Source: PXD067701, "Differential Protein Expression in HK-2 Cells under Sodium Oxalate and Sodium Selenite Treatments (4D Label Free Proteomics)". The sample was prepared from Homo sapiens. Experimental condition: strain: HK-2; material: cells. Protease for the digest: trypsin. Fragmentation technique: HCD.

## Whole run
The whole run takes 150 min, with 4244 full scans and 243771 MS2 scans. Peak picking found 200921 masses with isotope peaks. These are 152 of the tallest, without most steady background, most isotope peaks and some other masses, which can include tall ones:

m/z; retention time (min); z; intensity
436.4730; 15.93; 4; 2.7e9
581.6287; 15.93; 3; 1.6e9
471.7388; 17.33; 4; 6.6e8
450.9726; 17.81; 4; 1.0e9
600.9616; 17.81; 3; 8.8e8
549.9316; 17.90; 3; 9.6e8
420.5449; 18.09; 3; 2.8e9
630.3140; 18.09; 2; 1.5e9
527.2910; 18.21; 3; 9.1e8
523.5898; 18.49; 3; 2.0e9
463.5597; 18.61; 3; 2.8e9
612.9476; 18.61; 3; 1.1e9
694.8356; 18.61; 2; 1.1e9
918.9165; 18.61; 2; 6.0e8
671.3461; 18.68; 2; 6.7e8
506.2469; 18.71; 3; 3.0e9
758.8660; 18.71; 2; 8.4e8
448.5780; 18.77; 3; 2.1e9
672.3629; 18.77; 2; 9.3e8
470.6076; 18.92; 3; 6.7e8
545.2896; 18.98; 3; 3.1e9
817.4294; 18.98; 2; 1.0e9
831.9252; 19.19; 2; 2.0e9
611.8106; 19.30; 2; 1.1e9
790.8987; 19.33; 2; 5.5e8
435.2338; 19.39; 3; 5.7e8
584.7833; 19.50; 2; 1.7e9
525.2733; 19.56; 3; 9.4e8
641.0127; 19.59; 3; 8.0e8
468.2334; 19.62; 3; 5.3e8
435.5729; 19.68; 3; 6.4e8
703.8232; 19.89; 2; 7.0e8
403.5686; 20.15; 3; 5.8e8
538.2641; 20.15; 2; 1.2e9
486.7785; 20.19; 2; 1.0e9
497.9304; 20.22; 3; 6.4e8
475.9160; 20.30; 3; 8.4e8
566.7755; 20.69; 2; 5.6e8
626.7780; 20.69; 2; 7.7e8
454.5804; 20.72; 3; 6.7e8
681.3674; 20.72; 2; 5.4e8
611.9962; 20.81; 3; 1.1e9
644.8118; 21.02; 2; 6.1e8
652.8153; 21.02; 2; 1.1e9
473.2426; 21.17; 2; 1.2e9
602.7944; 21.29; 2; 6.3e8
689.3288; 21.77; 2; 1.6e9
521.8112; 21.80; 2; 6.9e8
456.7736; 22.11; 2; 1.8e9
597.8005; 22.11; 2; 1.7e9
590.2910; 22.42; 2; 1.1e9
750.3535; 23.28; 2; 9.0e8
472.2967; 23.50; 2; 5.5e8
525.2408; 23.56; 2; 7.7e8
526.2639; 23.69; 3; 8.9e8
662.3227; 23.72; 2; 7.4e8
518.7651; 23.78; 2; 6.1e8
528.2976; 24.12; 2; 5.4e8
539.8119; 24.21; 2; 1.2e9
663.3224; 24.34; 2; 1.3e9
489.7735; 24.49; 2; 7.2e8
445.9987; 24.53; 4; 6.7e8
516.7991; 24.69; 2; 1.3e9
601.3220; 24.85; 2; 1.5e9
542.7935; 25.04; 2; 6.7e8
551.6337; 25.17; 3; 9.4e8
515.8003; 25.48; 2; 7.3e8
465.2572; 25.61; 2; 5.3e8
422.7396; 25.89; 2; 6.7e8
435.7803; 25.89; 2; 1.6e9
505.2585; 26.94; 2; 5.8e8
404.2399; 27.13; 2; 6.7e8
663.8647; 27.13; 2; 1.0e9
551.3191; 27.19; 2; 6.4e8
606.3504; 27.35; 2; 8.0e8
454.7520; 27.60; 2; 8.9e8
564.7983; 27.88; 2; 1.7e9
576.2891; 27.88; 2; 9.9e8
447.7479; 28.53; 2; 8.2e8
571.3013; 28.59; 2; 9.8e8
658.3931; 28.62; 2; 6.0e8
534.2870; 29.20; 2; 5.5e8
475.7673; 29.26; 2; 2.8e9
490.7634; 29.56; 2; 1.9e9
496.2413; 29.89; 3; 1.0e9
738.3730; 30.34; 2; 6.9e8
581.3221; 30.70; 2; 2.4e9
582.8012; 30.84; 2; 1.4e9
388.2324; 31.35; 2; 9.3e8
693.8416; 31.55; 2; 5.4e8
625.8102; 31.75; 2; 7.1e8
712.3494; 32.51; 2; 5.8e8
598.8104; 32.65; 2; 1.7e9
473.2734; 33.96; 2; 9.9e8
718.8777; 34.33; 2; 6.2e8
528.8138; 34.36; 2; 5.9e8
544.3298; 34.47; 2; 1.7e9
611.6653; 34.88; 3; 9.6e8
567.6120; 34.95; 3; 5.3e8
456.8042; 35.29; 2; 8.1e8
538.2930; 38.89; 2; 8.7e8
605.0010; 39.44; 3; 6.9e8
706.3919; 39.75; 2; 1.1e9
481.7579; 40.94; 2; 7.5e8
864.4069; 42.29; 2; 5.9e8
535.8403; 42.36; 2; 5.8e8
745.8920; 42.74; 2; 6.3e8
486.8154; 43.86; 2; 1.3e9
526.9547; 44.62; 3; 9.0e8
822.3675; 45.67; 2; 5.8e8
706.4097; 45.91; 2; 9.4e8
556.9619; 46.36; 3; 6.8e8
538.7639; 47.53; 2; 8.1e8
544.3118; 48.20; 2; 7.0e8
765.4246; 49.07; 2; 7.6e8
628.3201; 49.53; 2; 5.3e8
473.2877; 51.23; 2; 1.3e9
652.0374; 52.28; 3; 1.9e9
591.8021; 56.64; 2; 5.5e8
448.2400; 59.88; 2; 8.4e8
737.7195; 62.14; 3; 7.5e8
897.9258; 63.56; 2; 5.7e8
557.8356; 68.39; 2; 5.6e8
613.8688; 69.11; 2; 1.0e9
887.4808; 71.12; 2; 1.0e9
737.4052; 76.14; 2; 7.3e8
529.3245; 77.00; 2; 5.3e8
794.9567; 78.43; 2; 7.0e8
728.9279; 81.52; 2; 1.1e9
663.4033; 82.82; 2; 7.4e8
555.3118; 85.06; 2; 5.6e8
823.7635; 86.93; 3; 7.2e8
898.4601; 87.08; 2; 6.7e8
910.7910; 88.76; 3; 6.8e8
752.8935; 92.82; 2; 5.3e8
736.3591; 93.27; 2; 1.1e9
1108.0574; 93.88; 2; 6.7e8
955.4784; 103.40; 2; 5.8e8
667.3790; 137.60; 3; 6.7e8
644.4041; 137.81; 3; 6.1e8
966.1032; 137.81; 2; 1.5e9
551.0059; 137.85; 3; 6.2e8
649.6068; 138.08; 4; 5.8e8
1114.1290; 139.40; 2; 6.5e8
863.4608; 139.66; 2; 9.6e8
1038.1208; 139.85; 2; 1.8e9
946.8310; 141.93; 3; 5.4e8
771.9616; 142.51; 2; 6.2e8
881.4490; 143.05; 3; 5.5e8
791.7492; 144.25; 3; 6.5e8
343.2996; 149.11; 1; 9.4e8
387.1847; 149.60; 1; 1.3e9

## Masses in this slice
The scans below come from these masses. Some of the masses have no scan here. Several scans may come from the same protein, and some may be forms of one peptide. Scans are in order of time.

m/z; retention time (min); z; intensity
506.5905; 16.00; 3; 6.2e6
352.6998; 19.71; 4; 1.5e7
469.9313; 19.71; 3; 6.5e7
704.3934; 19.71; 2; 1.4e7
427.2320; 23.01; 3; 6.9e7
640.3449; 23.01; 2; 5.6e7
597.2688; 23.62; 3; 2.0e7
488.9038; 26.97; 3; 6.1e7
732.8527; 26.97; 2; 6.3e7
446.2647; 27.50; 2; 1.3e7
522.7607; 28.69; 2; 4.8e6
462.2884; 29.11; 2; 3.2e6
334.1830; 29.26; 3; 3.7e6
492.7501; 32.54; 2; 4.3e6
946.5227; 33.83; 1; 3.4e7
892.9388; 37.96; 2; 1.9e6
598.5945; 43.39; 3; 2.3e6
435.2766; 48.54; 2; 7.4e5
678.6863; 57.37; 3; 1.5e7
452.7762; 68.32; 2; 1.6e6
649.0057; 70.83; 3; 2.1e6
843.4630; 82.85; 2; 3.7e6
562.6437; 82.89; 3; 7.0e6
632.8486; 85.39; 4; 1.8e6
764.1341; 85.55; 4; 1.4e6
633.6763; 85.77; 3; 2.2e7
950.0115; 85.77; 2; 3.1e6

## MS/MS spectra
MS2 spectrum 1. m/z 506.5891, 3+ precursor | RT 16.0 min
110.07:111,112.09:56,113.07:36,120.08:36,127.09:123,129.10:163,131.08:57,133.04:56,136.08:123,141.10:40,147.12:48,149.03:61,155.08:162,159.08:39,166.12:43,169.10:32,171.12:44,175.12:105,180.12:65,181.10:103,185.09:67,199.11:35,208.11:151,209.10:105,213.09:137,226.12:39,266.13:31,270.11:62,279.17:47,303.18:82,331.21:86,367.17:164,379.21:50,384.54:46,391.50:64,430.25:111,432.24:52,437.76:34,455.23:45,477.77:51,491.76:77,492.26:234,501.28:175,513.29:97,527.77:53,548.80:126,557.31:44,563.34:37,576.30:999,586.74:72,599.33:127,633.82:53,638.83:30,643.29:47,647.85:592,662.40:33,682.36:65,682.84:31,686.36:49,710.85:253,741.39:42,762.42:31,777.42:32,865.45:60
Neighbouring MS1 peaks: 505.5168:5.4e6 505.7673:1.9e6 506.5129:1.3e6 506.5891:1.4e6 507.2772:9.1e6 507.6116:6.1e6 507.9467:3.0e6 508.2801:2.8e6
Sequence: PGPDPAPEAEPERR
Match confidence: 0.99
Other possibilities: none close
Source protein: Protein FAM83H (FAM83H, Q6ZRV2)
Annotated peaks:
- imm R-NH3, 112.09
- a2, 127.09
- b2, 155.08
- y2 2+, 166.12
- y1, 175.12
- y4 2+, 279.17
- b4, 367.17
- y6 2+, 379.21
- y12 3+, 455.23
- y8 2+, 492.26
- y9 2+, 527.77
- y10 2+, 576.30
- y11 2+, 633.82
- y5, 686.36
- y13 2+, 710.85

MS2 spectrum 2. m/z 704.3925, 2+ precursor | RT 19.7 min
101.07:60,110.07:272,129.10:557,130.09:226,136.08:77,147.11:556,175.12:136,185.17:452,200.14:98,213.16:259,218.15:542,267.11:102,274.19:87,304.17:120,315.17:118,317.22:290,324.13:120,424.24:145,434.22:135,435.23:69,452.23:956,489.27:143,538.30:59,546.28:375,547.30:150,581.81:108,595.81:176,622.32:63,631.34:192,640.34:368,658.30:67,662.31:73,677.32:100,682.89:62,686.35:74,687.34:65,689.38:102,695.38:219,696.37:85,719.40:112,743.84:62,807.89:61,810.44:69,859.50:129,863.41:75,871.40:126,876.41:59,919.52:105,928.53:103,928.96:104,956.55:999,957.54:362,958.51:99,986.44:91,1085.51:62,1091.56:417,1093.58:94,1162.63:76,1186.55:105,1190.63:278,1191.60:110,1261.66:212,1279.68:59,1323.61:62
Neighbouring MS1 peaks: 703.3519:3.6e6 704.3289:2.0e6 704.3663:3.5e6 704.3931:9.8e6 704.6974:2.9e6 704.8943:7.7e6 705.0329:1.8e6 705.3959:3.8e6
Sequence: KGEHPGLSIGDVAK
Match confidence: 0.99
Other possibilities: none close
Source protein: High mobility group protein B1 (HMGB1, P09429) (or a close relative)
Annotated peaks:
- imm H, 110.07
- y1-H2O, 129.10
- y1-NH3, 130.09
- y1, 147.11
- y2-H2O, 200.14
- y2, 218.15
- internal EH, 267.11
- b3, 315.17
- y3, 317.22
- internal GEH, 324.13
- a4, 424.24
- b4-H2O, 434.22
- b4, 452.23
- y5, 489.27
- y11-H2O 2+, 538.30
- b11 2+, 546.28
- y11 2+, 547.30
- b12 2+, 595.81
- b13-H2O 2+, 622.32
- b13 2+, 631.34
- y13 2+, 640.34
- y7, 689.38
- p-H2O 2+, 695.38
- b7, 719.40
- y9, 859.50
- b9, 919.52
- y10, 956.55
- b10-H2O, 958.51
- b11, 1091.56
- a12, 1162.63
- b12, 1190.63
- b13, 1261.66
- y13, 1279.68

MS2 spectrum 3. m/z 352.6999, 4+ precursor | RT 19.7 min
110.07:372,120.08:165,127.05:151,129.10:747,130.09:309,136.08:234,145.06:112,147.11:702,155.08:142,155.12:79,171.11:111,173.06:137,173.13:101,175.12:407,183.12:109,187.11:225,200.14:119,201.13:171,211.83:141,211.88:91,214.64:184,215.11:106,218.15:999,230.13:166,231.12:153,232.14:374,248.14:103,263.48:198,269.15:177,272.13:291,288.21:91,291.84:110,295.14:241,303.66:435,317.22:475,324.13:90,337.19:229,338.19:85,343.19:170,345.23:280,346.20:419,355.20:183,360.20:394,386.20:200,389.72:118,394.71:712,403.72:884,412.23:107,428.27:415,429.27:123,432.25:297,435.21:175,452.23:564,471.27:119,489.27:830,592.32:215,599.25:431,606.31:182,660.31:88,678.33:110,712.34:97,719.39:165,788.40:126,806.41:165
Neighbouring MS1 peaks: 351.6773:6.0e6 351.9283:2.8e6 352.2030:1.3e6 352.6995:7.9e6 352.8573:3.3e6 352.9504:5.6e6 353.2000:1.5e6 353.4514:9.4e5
Same neutral mass as scan 2, at another charge and at about the same time. Shared peaks include that scan's b4, b7, y1, y2, y3 and y5.
Sequence: KGEHPGLSIGDVAK
Match confidence: 0.99
Other possibilities: none close
Source protein: High mobility group protein B1 (HMGB1, P09429) (or a close relative)
Annotated peaks:
- imm H, 110.07
- y1-H2O, 129.10
- y1-NH3, 130.09
- internal GD-CO, 145.06
- y1, 147.11
- internal PG, 155.08
- internal GL, 171.11
- internal GD, 173.06
- internal DV-CO, 187.11
- y2-H2O, 200.14
- y2-NH3, 201.13
- internal DV, 215.11
- y2, 218.15
- internal GDV, 272.13
- b6-NH3 2+, 295.14
- b6 2+, 303.66
- y3, 317.22
- internal GEH, 324.13
- internal PGLS, 355.20
- b7 2+, 360.20
- b8-H2O 2+, 394.71
- b8 2+, 403.72
- y4, 432.25
- b4-NH3, 435.21
- b4, 452.23
- y5-H2O, 471.27
- y5, 489.27
- b6, 606.31
- b7, 719.39
- b8, 806.41

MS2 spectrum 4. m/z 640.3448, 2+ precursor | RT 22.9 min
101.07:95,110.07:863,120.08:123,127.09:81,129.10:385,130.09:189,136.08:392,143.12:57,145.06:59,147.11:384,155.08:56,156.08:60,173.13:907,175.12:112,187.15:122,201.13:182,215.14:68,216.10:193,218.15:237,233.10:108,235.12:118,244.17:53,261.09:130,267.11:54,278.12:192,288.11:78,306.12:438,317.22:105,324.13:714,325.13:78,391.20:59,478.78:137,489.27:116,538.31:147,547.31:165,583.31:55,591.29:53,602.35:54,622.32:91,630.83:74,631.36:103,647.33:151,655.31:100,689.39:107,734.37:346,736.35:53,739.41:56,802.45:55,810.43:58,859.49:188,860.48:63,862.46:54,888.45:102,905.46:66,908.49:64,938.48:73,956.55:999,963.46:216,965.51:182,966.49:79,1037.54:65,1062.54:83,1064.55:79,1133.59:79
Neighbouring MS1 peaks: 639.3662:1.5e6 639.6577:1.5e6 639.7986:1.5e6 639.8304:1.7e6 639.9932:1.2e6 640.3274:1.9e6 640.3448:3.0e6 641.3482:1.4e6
Relative to scan 2, the neutral mass is about 128.10 Da lighter. Recurring here: that scan's y1, y2, y3, y5, y7, y9, y10 and y11 2+. Shifted by that mass: scan 2's b4 to 324.13 (b3 here), b7 to 591.29 (b6 here), b11 to 963.46 (b10 here), b12 to 1062.54 (b11 here).
Sequence: GEHPGLSIGDVAK
Match confidence: 0.99
Other possibilities: none close
Source protein: High mobility group protein B1 (HMGB1, P09429) (or a close relative)
Annotated peaks:
- imm H, 110.07
- internal PG-CO, 127.09
- y1-H2O, 129.10
- y1-NH3, 130.09
- y1, 147.11
- internal PG, 155.08
- y2-NH3, 201.13
- y2, 218.15
- internal HP, 235.12
- internal EH, 267.11
- b3-H2O, 306.12
- y3, 317.22
- b3, 324.13
- y10 2+, 478.78
- y5, 489.27
- y11-H2O 2+, 538.31
- y11 2+, 547.31
- b6, 591.29
- y7, 689.39
- y9, 859.49
- y10, 956.55
- b10, 963.46
- b11, 1062.54

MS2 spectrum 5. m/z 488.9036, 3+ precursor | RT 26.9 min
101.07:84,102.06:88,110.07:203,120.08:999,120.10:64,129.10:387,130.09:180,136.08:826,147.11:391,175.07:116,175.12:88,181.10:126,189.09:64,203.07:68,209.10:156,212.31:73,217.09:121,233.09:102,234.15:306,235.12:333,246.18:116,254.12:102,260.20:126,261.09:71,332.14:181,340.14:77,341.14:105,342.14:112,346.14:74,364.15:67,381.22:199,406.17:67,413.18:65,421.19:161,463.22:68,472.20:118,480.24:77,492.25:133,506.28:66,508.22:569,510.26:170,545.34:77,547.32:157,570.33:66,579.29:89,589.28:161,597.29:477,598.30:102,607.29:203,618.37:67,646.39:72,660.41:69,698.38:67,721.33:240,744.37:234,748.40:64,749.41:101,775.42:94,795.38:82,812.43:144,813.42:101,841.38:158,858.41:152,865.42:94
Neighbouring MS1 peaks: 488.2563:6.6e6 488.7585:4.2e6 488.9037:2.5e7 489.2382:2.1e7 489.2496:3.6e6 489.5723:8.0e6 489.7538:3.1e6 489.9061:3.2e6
Sequence: HPDASVNFSEFSK
Match confidence: 0.99
Other possibilities: none close
Source protein: High mobility group protein B1 (HMGB1, P09429)
Annotated peaks:
- imm E, 102.06
- imm H, 110.07
- imm F, 120.08
- y1-H2O, 129.10
- y1-NH3, 130.09
- y1, 147.11
- y2, 234.15
- b2, 235.12
- b3-H2O, 332.14
- internal FSE-H2O, 346.14
- internal FSE, 364.15
- y3, 381.22
- b4, 421.19
- y4-H2O, 492.25
- b5, 508.22
- y4, 510.26
- y5-H2O, 579.29
- b6-H2O, 589.28
- y5, 597.29
- b6, 607.29
- b7, 721.33
- y6, 744.37
- y7-NH3, 841.38
- y7, 858.41

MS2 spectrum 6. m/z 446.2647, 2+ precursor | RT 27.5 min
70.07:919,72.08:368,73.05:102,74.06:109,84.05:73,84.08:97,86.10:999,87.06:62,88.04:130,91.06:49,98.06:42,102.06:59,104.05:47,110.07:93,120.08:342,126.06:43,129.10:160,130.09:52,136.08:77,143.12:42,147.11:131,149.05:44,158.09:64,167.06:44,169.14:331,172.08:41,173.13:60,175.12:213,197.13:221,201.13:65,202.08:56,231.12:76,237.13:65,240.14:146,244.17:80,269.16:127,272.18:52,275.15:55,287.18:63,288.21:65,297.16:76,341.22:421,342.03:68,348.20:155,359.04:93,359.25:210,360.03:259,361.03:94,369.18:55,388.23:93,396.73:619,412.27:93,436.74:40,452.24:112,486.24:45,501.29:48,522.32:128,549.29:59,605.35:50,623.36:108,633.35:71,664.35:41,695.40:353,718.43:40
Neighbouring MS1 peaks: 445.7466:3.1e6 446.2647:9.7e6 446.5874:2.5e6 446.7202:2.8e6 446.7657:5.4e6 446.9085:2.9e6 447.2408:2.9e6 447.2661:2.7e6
Sequence: VPPWAPPK
Match confidence: 0.90
Other possibilities: none close
Source protein: Large ribosomal subunit protein mL45 (MRPL45, Q9BRJ2)
Annotated peaks:
- imm P, 70.07
- imm V, 72.08
- imm K-NH3, 84.08
- y1-H2O, 129.10
- y1-NH3, 130.09
- y1, 147.11
- a2, 169.14
- b2, 197.13
- y2, 244.17
- y3, 341.22
- y6 2+, 348.20
- y7 2+, 396.73
- internal PPWAP, 549.29
- y6, 695.40

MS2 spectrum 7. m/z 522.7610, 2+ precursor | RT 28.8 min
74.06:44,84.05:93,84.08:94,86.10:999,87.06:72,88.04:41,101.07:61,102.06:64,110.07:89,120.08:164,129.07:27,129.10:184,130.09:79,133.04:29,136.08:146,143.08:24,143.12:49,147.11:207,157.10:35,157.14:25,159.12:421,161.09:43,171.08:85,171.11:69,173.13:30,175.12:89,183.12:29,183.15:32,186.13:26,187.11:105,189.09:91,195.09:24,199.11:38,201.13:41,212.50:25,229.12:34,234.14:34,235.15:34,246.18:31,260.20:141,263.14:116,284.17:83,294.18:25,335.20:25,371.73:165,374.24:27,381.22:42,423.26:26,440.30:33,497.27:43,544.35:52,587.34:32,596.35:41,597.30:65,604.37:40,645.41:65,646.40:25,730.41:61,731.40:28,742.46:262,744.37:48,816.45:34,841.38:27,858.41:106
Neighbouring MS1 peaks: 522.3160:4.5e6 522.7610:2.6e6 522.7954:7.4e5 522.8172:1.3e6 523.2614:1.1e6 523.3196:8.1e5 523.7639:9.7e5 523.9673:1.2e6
Compared with scan 5, the neutral mass is about 420.18 Da lighter. Shared peaks include that scan's y1, y3, y5, y6 and y7.
Sequence: SVNFSEFSK
Match confidence: 0.90
Other possibilities: none close
Source protein: High mobility group protein B1 (HMGB1, P09429)
Annotated peaks:
- imm E-H2O, 84.05
- imm K-NH3, 84.08
- imm N, 87.06
- imm E, 102.06
- imm F, 120.08
- y1-H2O, 129.10
- y1-NH3, 130.09
- y1, 147.11
- a2, 159.12
- b2, 187.11
- y3, 381.22
- y5, 597.30
- y6, 744.37
- y7-NH3, 841.38
- y7, 858.41

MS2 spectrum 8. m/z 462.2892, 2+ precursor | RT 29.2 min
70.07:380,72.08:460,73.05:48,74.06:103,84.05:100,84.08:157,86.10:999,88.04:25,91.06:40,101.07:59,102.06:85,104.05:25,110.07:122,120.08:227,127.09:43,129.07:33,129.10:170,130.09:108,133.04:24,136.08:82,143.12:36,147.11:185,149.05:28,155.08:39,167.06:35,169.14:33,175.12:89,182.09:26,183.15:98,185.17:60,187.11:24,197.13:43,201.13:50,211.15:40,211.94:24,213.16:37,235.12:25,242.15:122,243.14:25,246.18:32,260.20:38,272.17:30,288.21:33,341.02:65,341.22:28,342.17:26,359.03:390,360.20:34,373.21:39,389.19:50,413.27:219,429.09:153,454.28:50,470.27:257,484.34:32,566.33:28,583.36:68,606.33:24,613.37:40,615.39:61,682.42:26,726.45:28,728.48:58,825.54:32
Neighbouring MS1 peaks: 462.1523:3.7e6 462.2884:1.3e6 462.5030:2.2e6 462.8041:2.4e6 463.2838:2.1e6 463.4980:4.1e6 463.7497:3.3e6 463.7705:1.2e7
Sequence: AGLVIPPEK
Match confidence: 0.99
Other possibilities: none close
Source protein: Large ribosomal subunit protein mL45 (MRPL45, Q9BRJ2)
Annotated peaks:
- imm P, 70.07
- imm V, 72.08
- imm E-H2O, 84.05
- imm K-NH3, 84.08
- imm L/I, 86.10
- a2, 101.07
- imm E, 102.06
- b2, 129.07
- y1-H2O, 129.10
- y1-NH3, 130.09
- y1, 147.11
- internal IP-CO, 183.15
- internal IP, 211.15
- b3, 242.15
- b4, 341.22
- y3, 373.21
- y4, 470.27
- y5-NH3, 566.33
- y5, 583.36
- y6, 682.42

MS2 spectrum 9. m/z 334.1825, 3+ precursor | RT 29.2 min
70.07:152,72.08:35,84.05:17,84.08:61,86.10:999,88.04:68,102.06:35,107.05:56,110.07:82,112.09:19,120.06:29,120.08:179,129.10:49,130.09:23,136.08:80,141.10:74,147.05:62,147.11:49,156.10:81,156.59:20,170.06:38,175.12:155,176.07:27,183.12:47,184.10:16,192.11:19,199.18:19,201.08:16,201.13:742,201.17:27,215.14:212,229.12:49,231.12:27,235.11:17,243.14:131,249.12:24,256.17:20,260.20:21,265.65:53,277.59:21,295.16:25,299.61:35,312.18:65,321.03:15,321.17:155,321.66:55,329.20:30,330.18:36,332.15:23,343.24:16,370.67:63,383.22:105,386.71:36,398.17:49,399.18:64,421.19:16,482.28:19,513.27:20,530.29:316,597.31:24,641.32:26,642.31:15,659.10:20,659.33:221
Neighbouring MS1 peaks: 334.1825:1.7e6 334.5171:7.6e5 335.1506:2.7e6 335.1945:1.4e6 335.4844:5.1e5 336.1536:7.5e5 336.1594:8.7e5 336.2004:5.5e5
Sequence: DIIEFAHR
Match confidence: 0.99
Other possibilities: none close
Source protein: Protein disulfide-isomerase TMX3 (TMX3, Q96JJ7)
Annotated peaks:
- imm E-H2O, 84.05
- imm L/I, 86.10
- a1, 88.04
- imm E, 102.06
- imm H, 110.07
- imm R-NH3, 112.09
- imm F, 120.08
- y2 2+, 156.59
- y1, 175.12
- y3 2+, 192.11
- a2, 201.13
- internal IE-CO, 215.14
- b2, 229.12
- internal IE, 243.14
- y4 2+, 265.65
- y2-NH3, 295.16
- y2, 312.18
- y5-H2O 2+, 321.17
- y3, 383.22
- y6 2+, 386.71
- y4, 530.29
- y5-H2O, 641.32
- y5-NH3, 642.31
- y5, 659.33

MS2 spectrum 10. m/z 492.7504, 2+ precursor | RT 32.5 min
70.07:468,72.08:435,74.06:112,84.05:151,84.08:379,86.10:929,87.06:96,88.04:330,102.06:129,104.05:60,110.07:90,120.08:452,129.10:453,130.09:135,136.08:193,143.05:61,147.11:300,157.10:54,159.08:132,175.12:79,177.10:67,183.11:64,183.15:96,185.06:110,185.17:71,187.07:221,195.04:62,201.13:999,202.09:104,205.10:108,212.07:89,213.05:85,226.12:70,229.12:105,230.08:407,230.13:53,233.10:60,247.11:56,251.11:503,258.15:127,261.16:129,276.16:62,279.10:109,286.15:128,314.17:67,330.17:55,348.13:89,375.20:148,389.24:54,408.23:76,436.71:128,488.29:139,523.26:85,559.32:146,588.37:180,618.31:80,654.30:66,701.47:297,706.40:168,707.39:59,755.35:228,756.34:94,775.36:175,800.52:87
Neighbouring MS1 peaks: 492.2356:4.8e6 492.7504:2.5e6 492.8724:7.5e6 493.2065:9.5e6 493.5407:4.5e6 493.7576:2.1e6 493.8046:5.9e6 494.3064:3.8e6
Sequence: DYFALGGNK
Match confidence: 0.90
Other possibilities: none close
Source protein: Borealin (CDCA8, Q53HL2)
Annotated peaks:
- imm K-NH3, 84.08
- imm L/I, 86.10
- imm N, 87.06
- a1, 88.04
- imm F, 120.08
- y1-H2O, 129.10
- y1-NH3, 130.09
- imm Y, 136.08
- y1, 147.11
- a2, 251.11
- y2, 261.16
- b2, 279.10
- y4, 375.20
- y5, 488.29
- y6, 559.32
- y7, 706.40

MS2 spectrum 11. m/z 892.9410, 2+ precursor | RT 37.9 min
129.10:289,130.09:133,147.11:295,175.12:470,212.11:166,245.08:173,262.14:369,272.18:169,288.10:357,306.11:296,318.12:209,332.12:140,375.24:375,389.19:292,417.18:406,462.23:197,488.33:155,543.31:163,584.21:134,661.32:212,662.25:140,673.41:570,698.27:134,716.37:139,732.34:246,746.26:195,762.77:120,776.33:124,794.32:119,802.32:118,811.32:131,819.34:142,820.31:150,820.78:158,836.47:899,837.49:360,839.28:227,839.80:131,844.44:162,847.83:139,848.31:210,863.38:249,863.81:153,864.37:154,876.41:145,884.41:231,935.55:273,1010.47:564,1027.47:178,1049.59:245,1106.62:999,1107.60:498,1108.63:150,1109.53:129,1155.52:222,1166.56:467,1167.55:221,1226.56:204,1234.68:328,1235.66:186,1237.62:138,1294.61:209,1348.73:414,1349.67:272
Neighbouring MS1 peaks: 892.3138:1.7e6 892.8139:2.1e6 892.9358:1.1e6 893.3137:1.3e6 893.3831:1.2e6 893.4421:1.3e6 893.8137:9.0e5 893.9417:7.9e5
Sequence: SSMMNQGNVYGQITVR
Match confidence: 0.90
Other possibilities: none close
Source protein: Large ribosomal subunit protein mL45 (MRPL45, Q9BRJ2)
Annotated peaks:
- y1, 175.12
- b3-H2O, 288.10
- b3, 306.11
- y3, 375.24
- y4, 488.33
- b6-NH3, 662.25
- y6, 673.41
- y7, 836.47
- p-NH3 2+, 884.41
- y8, 935.55
- y9, 1049.59
- y10, 1106.62
- y11, 1234.68
- y12, 1348.73

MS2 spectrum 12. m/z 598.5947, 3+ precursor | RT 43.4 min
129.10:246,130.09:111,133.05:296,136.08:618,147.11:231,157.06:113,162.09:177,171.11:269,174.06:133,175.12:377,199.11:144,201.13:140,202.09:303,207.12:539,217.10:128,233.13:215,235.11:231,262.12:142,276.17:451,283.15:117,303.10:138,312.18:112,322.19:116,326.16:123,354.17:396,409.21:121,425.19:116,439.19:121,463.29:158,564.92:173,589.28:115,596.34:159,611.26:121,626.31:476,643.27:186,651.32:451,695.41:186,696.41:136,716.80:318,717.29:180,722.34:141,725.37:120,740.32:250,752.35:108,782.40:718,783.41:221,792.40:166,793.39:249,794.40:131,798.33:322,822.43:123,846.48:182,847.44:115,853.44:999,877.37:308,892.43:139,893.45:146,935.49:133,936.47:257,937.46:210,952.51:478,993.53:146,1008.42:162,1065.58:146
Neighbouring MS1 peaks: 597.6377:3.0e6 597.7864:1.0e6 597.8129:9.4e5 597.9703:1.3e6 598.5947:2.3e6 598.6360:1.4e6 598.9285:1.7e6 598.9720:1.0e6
Sequence: TPYFNYMHEC(cam)FER
Match confidence: 0.95
Other possibilities: none close
Source protein: Sorting nexin-27 (SNX27, Q96L92)
Annotated peaks:
- imm C(cam), 133.05
- imm Y, 136.08
- a2, 171.11
- y1, 175.12
- b2, 199.11
- y6 2+, 439.19
- y10 2+, 716.80
- y11 2+, 798.33
- y6, 877.37
- y7, 1008.42

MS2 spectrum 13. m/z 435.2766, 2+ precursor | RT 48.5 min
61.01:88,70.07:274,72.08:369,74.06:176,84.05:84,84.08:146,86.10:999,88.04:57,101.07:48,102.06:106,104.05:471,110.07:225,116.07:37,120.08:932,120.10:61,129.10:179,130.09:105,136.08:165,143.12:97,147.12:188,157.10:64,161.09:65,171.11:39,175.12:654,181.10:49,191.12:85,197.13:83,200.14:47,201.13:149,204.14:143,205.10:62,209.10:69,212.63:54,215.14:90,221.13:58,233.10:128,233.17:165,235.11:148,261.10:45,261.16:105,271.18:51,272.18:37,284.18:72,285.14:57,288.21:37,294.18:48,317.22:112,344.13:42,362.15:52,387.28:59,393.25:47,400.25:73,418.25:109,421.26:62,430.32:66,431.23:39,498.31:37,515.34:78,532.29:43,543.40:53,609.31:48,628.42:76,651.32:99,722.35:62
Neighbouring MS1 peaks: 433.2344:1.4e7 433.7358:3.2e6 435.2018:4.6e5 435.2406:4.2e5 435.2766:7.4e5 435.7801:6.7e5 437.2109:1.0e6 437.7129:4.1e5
Sequence: none found

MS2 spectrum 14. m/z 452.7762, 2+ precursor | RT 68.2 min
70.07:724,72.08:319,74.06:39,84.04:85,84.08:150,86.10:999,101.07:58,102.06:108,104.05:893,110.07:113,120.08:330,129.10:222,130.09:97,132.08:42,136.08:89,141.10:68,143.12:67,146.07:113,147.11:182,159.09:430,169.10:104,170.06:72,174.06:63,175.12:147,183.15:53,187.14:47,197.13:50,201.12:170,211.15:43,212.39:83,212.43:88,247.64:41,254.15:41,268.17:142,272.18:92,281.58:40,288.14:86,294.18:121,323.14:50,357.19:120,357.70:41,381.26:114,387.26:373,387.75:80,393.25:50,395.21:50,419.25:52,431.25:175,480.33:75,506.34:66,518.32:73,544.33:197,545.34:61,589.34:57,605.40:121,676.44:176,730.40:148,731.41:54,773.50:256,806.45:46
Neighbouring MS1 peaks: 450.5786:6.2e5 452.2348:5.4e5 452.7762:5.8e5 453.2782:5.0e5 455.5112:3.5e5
Sequence: MPAVLVFK
Match confidence: 0.99
Other possibilities: none close
Source protein: Protein disulfide-isomerase TMX3 (TMX3, Q96JJ7)
Annotated peaks:
- imm P, 70.07
- imm V, 72.08
- imm K-NH3, 84.08
- imm L/I, 86.10
- imm M, 104.05
- imm F, 120.08
- y1-H2O, 129.10
- y1-NH3, 130.09
- internal PA-CO, 141.10
- y1, 147.11
- internal PA, 169.10
- internal PAV, 268.17
- y2, 294.18
- y7 2+, 387.26
- y3, 393.25
- y4, 506.34
- y5, 605.40
- y6, 676.44
- y7, 773.50

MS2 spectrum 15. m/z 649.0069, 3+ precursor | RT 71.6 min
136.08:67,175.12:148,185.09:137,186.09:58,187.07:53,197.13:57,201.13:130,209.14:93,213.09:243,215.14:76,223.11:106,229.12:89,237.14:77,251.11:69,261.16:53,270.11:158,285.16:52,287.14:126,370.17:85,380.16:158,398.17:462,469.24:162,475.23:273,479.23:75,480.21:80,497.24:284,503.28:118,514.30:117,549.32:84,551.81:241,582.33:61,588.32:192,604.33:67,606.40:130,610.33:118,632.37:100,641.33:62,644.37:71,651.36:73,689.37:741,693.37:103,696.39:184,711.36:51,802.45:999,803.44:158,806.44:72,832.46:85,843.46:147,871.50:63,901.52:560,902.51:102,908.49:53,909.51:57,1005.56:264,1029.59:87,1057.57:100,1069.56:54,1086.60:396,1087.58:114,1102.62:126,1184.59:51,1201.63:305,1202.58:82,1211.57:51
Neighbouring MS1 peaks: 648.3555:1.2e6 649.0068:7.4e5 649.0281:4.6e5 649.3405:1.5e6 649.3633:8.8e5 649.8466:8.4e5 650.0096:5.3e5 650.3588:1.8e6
Sequence: QALEEAATADLDITEINK
Match confidence: 0.60
Other possibilities: none close
Source protein: Borealin (CDCA8, Q53HL2), if the peptide is right
Annotated peaks:
- y2, 261.16
- y4, 503.28
- y5, 604.33
Further peaks fit a co-eluting peptide: HVQLAFFPPGTVHPLER [z=3] - b2 237.14, b5 549.32, b6 696.39, b7 843.46, y8 908.49

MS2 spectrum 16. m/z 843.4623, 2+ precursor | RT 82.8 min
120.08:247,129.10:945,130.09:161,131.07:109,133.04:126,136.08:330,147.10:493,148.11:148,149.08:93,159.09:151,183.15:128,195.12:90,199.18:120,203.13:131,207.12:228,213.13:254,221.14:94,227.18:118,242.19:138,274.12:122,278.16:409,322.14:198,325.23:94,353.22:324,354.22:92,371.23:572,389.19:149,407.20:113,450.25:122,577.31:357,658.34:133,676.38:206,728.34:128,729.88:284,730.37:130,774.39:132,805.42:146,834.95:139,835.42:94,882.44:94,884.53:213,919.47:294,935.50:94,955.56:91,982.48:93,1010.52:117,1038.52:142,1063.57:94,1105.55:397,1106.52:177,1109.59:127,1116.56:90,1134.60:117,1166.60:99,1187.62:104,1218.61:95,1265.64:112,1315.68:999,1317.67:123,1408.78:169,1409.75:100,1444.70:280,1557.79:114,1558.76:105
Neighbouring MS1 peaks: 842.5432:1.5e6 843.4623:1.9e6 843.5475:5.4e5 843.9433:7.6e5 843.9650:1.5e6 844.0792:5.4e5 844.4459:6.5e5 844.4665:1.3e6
Sequence: KLEPIWNEVGLEMK
Match confidence: 0.99
Other possibilities: none close
Source protein: Protein disulfide-isomerase TMX3 (TMX3, Q96JJ7)
Annotated peaks:
- y1-H2O, 129.10
- y1-NH3, 130.09
- imm W, 159.09
- b2, 242.19
- y2, 278.16
- b3-H2O, 353.22
- b3, 371.23
- y3-H2O, 389.19
- y3, 407.20
- y5, 577.31
- y11 2+, 658.34
- y6, 676.38
- y7, 805.42
- p-NH3 2+, 834.95
- y8, 919.47
- b8, 1010.52
- y9, 1105.55
- b9, 1109.59
- b10, 1166.60
- y10, 1218.61
- y11, 1315.68
- b12, 1408.78
- y12, 1444.70
- y13, 1557.79

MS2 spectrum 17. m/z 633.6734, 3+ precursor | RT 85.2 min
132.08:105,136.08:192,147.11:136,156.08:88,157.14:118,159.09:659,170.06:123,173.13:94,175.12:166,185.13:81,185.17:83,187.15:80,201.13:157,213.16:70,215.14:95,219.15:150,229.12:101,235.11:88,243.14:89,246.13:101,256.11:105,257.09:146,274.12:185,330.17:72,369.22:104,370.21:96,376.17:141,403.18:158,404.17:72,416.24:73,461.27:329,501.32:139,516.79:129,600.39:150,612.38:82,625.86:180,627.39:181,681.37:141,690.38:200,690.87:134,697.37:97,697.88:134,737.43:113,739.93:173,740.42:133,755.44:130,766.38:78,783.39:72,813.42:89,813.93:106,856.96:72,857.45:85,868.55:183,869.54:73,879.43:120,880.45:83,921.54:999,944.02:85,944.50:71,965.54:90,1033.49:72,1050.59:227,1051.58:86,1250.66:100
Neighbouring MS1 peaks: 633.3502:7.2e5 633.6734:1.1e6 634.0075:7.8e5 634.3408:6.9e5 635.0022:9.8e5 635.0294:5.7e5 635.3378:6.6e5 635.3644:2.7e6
Sequence: WSFVESLEPSHVVQVR
Match confidence: 0.99
Other possibilities: none close
Source protein: Large ribosomal subunit protein mL45 (MRPL45, Q9BRJ2)
Annotated peaks:
- imm W, 159.09
- y1, 175.12
- internal LE-CO, 215.14
- internal VE, 229.12
- internal SF, 235.11
- internal LE, 243.14
- a2, 246.13
- b2-H2O, 256.11
- b2, 274.12
- internal ESL, 330.17
- y6 2+, 369.22
- b3-H2O, 403.18
- y8 2+, 461.27
- y4, 501.32
- y9-H2O 2+, 516.79
- y5, 600.39
- y11 2+, 625.86
- y12-H2O 2+, 681.37
- y12 2+, 690.38
- y14 2+, 813.42
- y14 2+ isotope, 813.93
- y15 2+, 856.96
- y15 2+ isotope, 857.45
- y8, 921.54
- y9, 1050.59

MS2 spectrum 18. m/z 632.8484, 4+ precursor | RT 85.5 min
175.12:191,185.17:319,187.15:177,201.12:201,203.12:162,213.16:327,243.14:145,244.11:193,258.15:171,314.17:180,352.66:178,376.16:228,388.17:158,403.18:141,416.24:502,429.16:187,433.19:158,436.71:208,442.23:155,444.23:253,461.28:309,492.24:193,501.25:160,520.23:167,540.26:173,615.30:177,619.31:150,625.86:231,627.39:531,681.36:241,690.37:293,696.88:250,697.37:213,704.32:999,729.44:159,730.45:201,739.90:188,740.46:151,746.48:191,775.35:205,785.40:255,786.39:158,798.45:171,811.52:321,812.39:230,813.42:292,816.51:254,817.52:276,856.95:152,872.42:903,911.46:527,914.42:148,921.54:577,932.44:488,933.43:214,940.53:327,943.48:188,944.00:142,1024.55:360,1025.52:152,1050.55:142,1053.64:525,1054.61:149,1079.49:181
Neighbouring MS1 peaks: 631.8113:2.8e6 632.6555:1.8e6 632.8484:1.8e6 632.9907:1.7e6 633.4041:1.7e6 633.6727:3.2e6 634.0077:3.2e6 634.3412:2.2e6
Sequence: no confident match

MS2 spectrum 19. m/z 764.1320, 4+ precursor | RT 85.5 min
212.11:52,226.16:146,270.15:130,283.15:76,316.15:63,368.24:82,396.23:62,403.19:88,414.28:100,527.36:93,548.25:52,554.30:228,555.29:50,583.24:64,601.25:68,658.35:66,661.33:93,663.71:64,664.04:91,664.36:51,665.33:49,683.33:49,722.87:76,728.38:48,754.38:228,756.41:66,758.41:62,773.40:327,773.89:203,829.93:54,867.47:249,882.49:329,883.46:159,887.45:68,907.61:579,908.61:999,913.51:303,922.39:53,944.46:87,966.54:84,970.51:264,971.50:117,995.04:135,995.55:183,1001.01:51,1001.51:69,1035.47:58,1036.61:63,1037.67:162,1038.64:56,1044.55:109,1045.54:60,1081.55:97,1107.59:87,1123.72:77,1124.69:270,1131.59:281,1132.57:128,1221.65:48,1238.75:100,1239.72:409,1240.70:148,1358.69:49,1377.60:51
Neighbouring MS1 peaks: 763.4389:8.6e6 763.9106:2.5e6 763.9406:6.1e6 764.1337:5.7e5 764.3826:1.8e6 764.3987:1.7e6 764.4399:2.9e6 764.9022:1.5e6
Sequence: EEMQDAHVILNDITEEC(cam)RPPSSLITR
Match confidence: 0.90
Other possibilities: none close
Source protein: Integrin-linked kinase-associated serine/threonine phosphatase 2C (ILKAP, Q9H0C8)
Annotated peaks:
- y11 2+, 658.35
- y12 2+, 722.87
- y7-NH3, 756.41
- y13 2+, 773.40
- y14 2+, 829.93
- y15 2+, 887.45
- b8-H2O, 922.39
- y16 2+, 944.46
- y17 2+, 1001.01
- y17 2+ isotope, 1001.51
- b9-H2O, 1035.47
- b12-H2O, 1377.60

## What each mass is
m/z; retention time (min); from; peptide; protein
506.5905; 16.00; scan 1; PGPDPAPEAEPERR; FAM83H
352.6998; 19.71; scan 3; KGEHPGLSIGDVAK; HMGB1 (or a close relative)
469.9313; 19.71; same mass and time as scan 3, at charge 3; KGEHPGLSIGDVAK; HMGB1 (or a close relative)
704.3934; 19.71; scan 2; KGEHPGLSIGDVAK; HMGB1 (or a close relative)
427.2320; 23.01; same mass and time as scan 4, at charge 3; GEHPGLSIGDVAK; HMGB1 (or a close relative)
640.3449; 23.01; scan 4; GEHPGLSIGDVAK; HMGB1 (or a close relative)
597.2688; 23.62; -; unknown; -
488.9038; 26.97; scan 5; HPDASVNFSEFSK; HMGB1
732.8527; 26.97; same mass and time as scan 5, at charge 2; HPDASVNFSEFSK; HMGB1
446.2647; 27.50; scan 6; VPPWAPPK; MRPL45
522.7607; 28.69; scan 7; SVNFSEFSK; HMGB1
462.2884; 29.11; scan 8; AGLVIPPEK; MRPL45
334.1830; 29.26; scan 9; DIIEFAHR; TMX3
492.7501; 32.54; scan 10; DYFALGGNK; CDCA8
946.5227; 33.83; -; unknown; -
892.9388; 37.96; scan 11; SSMMNQGNVYGQITVR; MRPL45
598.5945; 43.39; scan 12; TPYFNYMHEC(cam)FER; SNX27
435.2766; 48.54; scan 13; unknown; -
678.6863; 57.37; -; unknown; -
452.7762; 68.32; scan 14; MPAVLVFK; TMX3
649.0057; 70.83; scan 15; QALEEAATADLDITEINK (uncertain); CDCA8, if the peptide is right
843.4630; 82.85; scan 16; KLEPIWNEVGLEMK; TMX3
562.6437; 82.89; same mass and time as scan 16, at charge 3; KLEPIWNEVGLEMK; TMX3
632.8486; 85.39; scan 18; unknown; -
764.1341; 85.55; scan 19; EEMQDAHVILNDITEEC(cam)RPPSSLITR; ILKAP
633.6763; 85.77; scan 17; WSFVESLEPSHVVQVR; MRPL45
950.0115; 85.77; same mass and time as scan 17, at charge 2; WSFVESLEPSHVVQVR; MRPL45

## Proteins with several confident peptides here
- Scans 2, 3, 4, 5 and 7: 4 peptides of High mobility group protein B1 (HMGB1, P09429). These scans cover residues 31-43 and 114-127 of its 215 residues. 2 of the peptides could also come from a close relative.
- Scans 6, 8, 11 and 17: 4 peptides of Large ribosomal subunit protein mL45 (MRPL45, Q9BRJ2). These scans cover residues 63-71, 183-198, 200-215 and 266-273 of its 306 residues.
- Scans 9, 14 and 16: 3 peptides of Protein disulfide-isomerase TMX3 (TMX3, Q96JJ7). These scans cover residues 58-71, 121-128 and 197-204 of its 454 residues.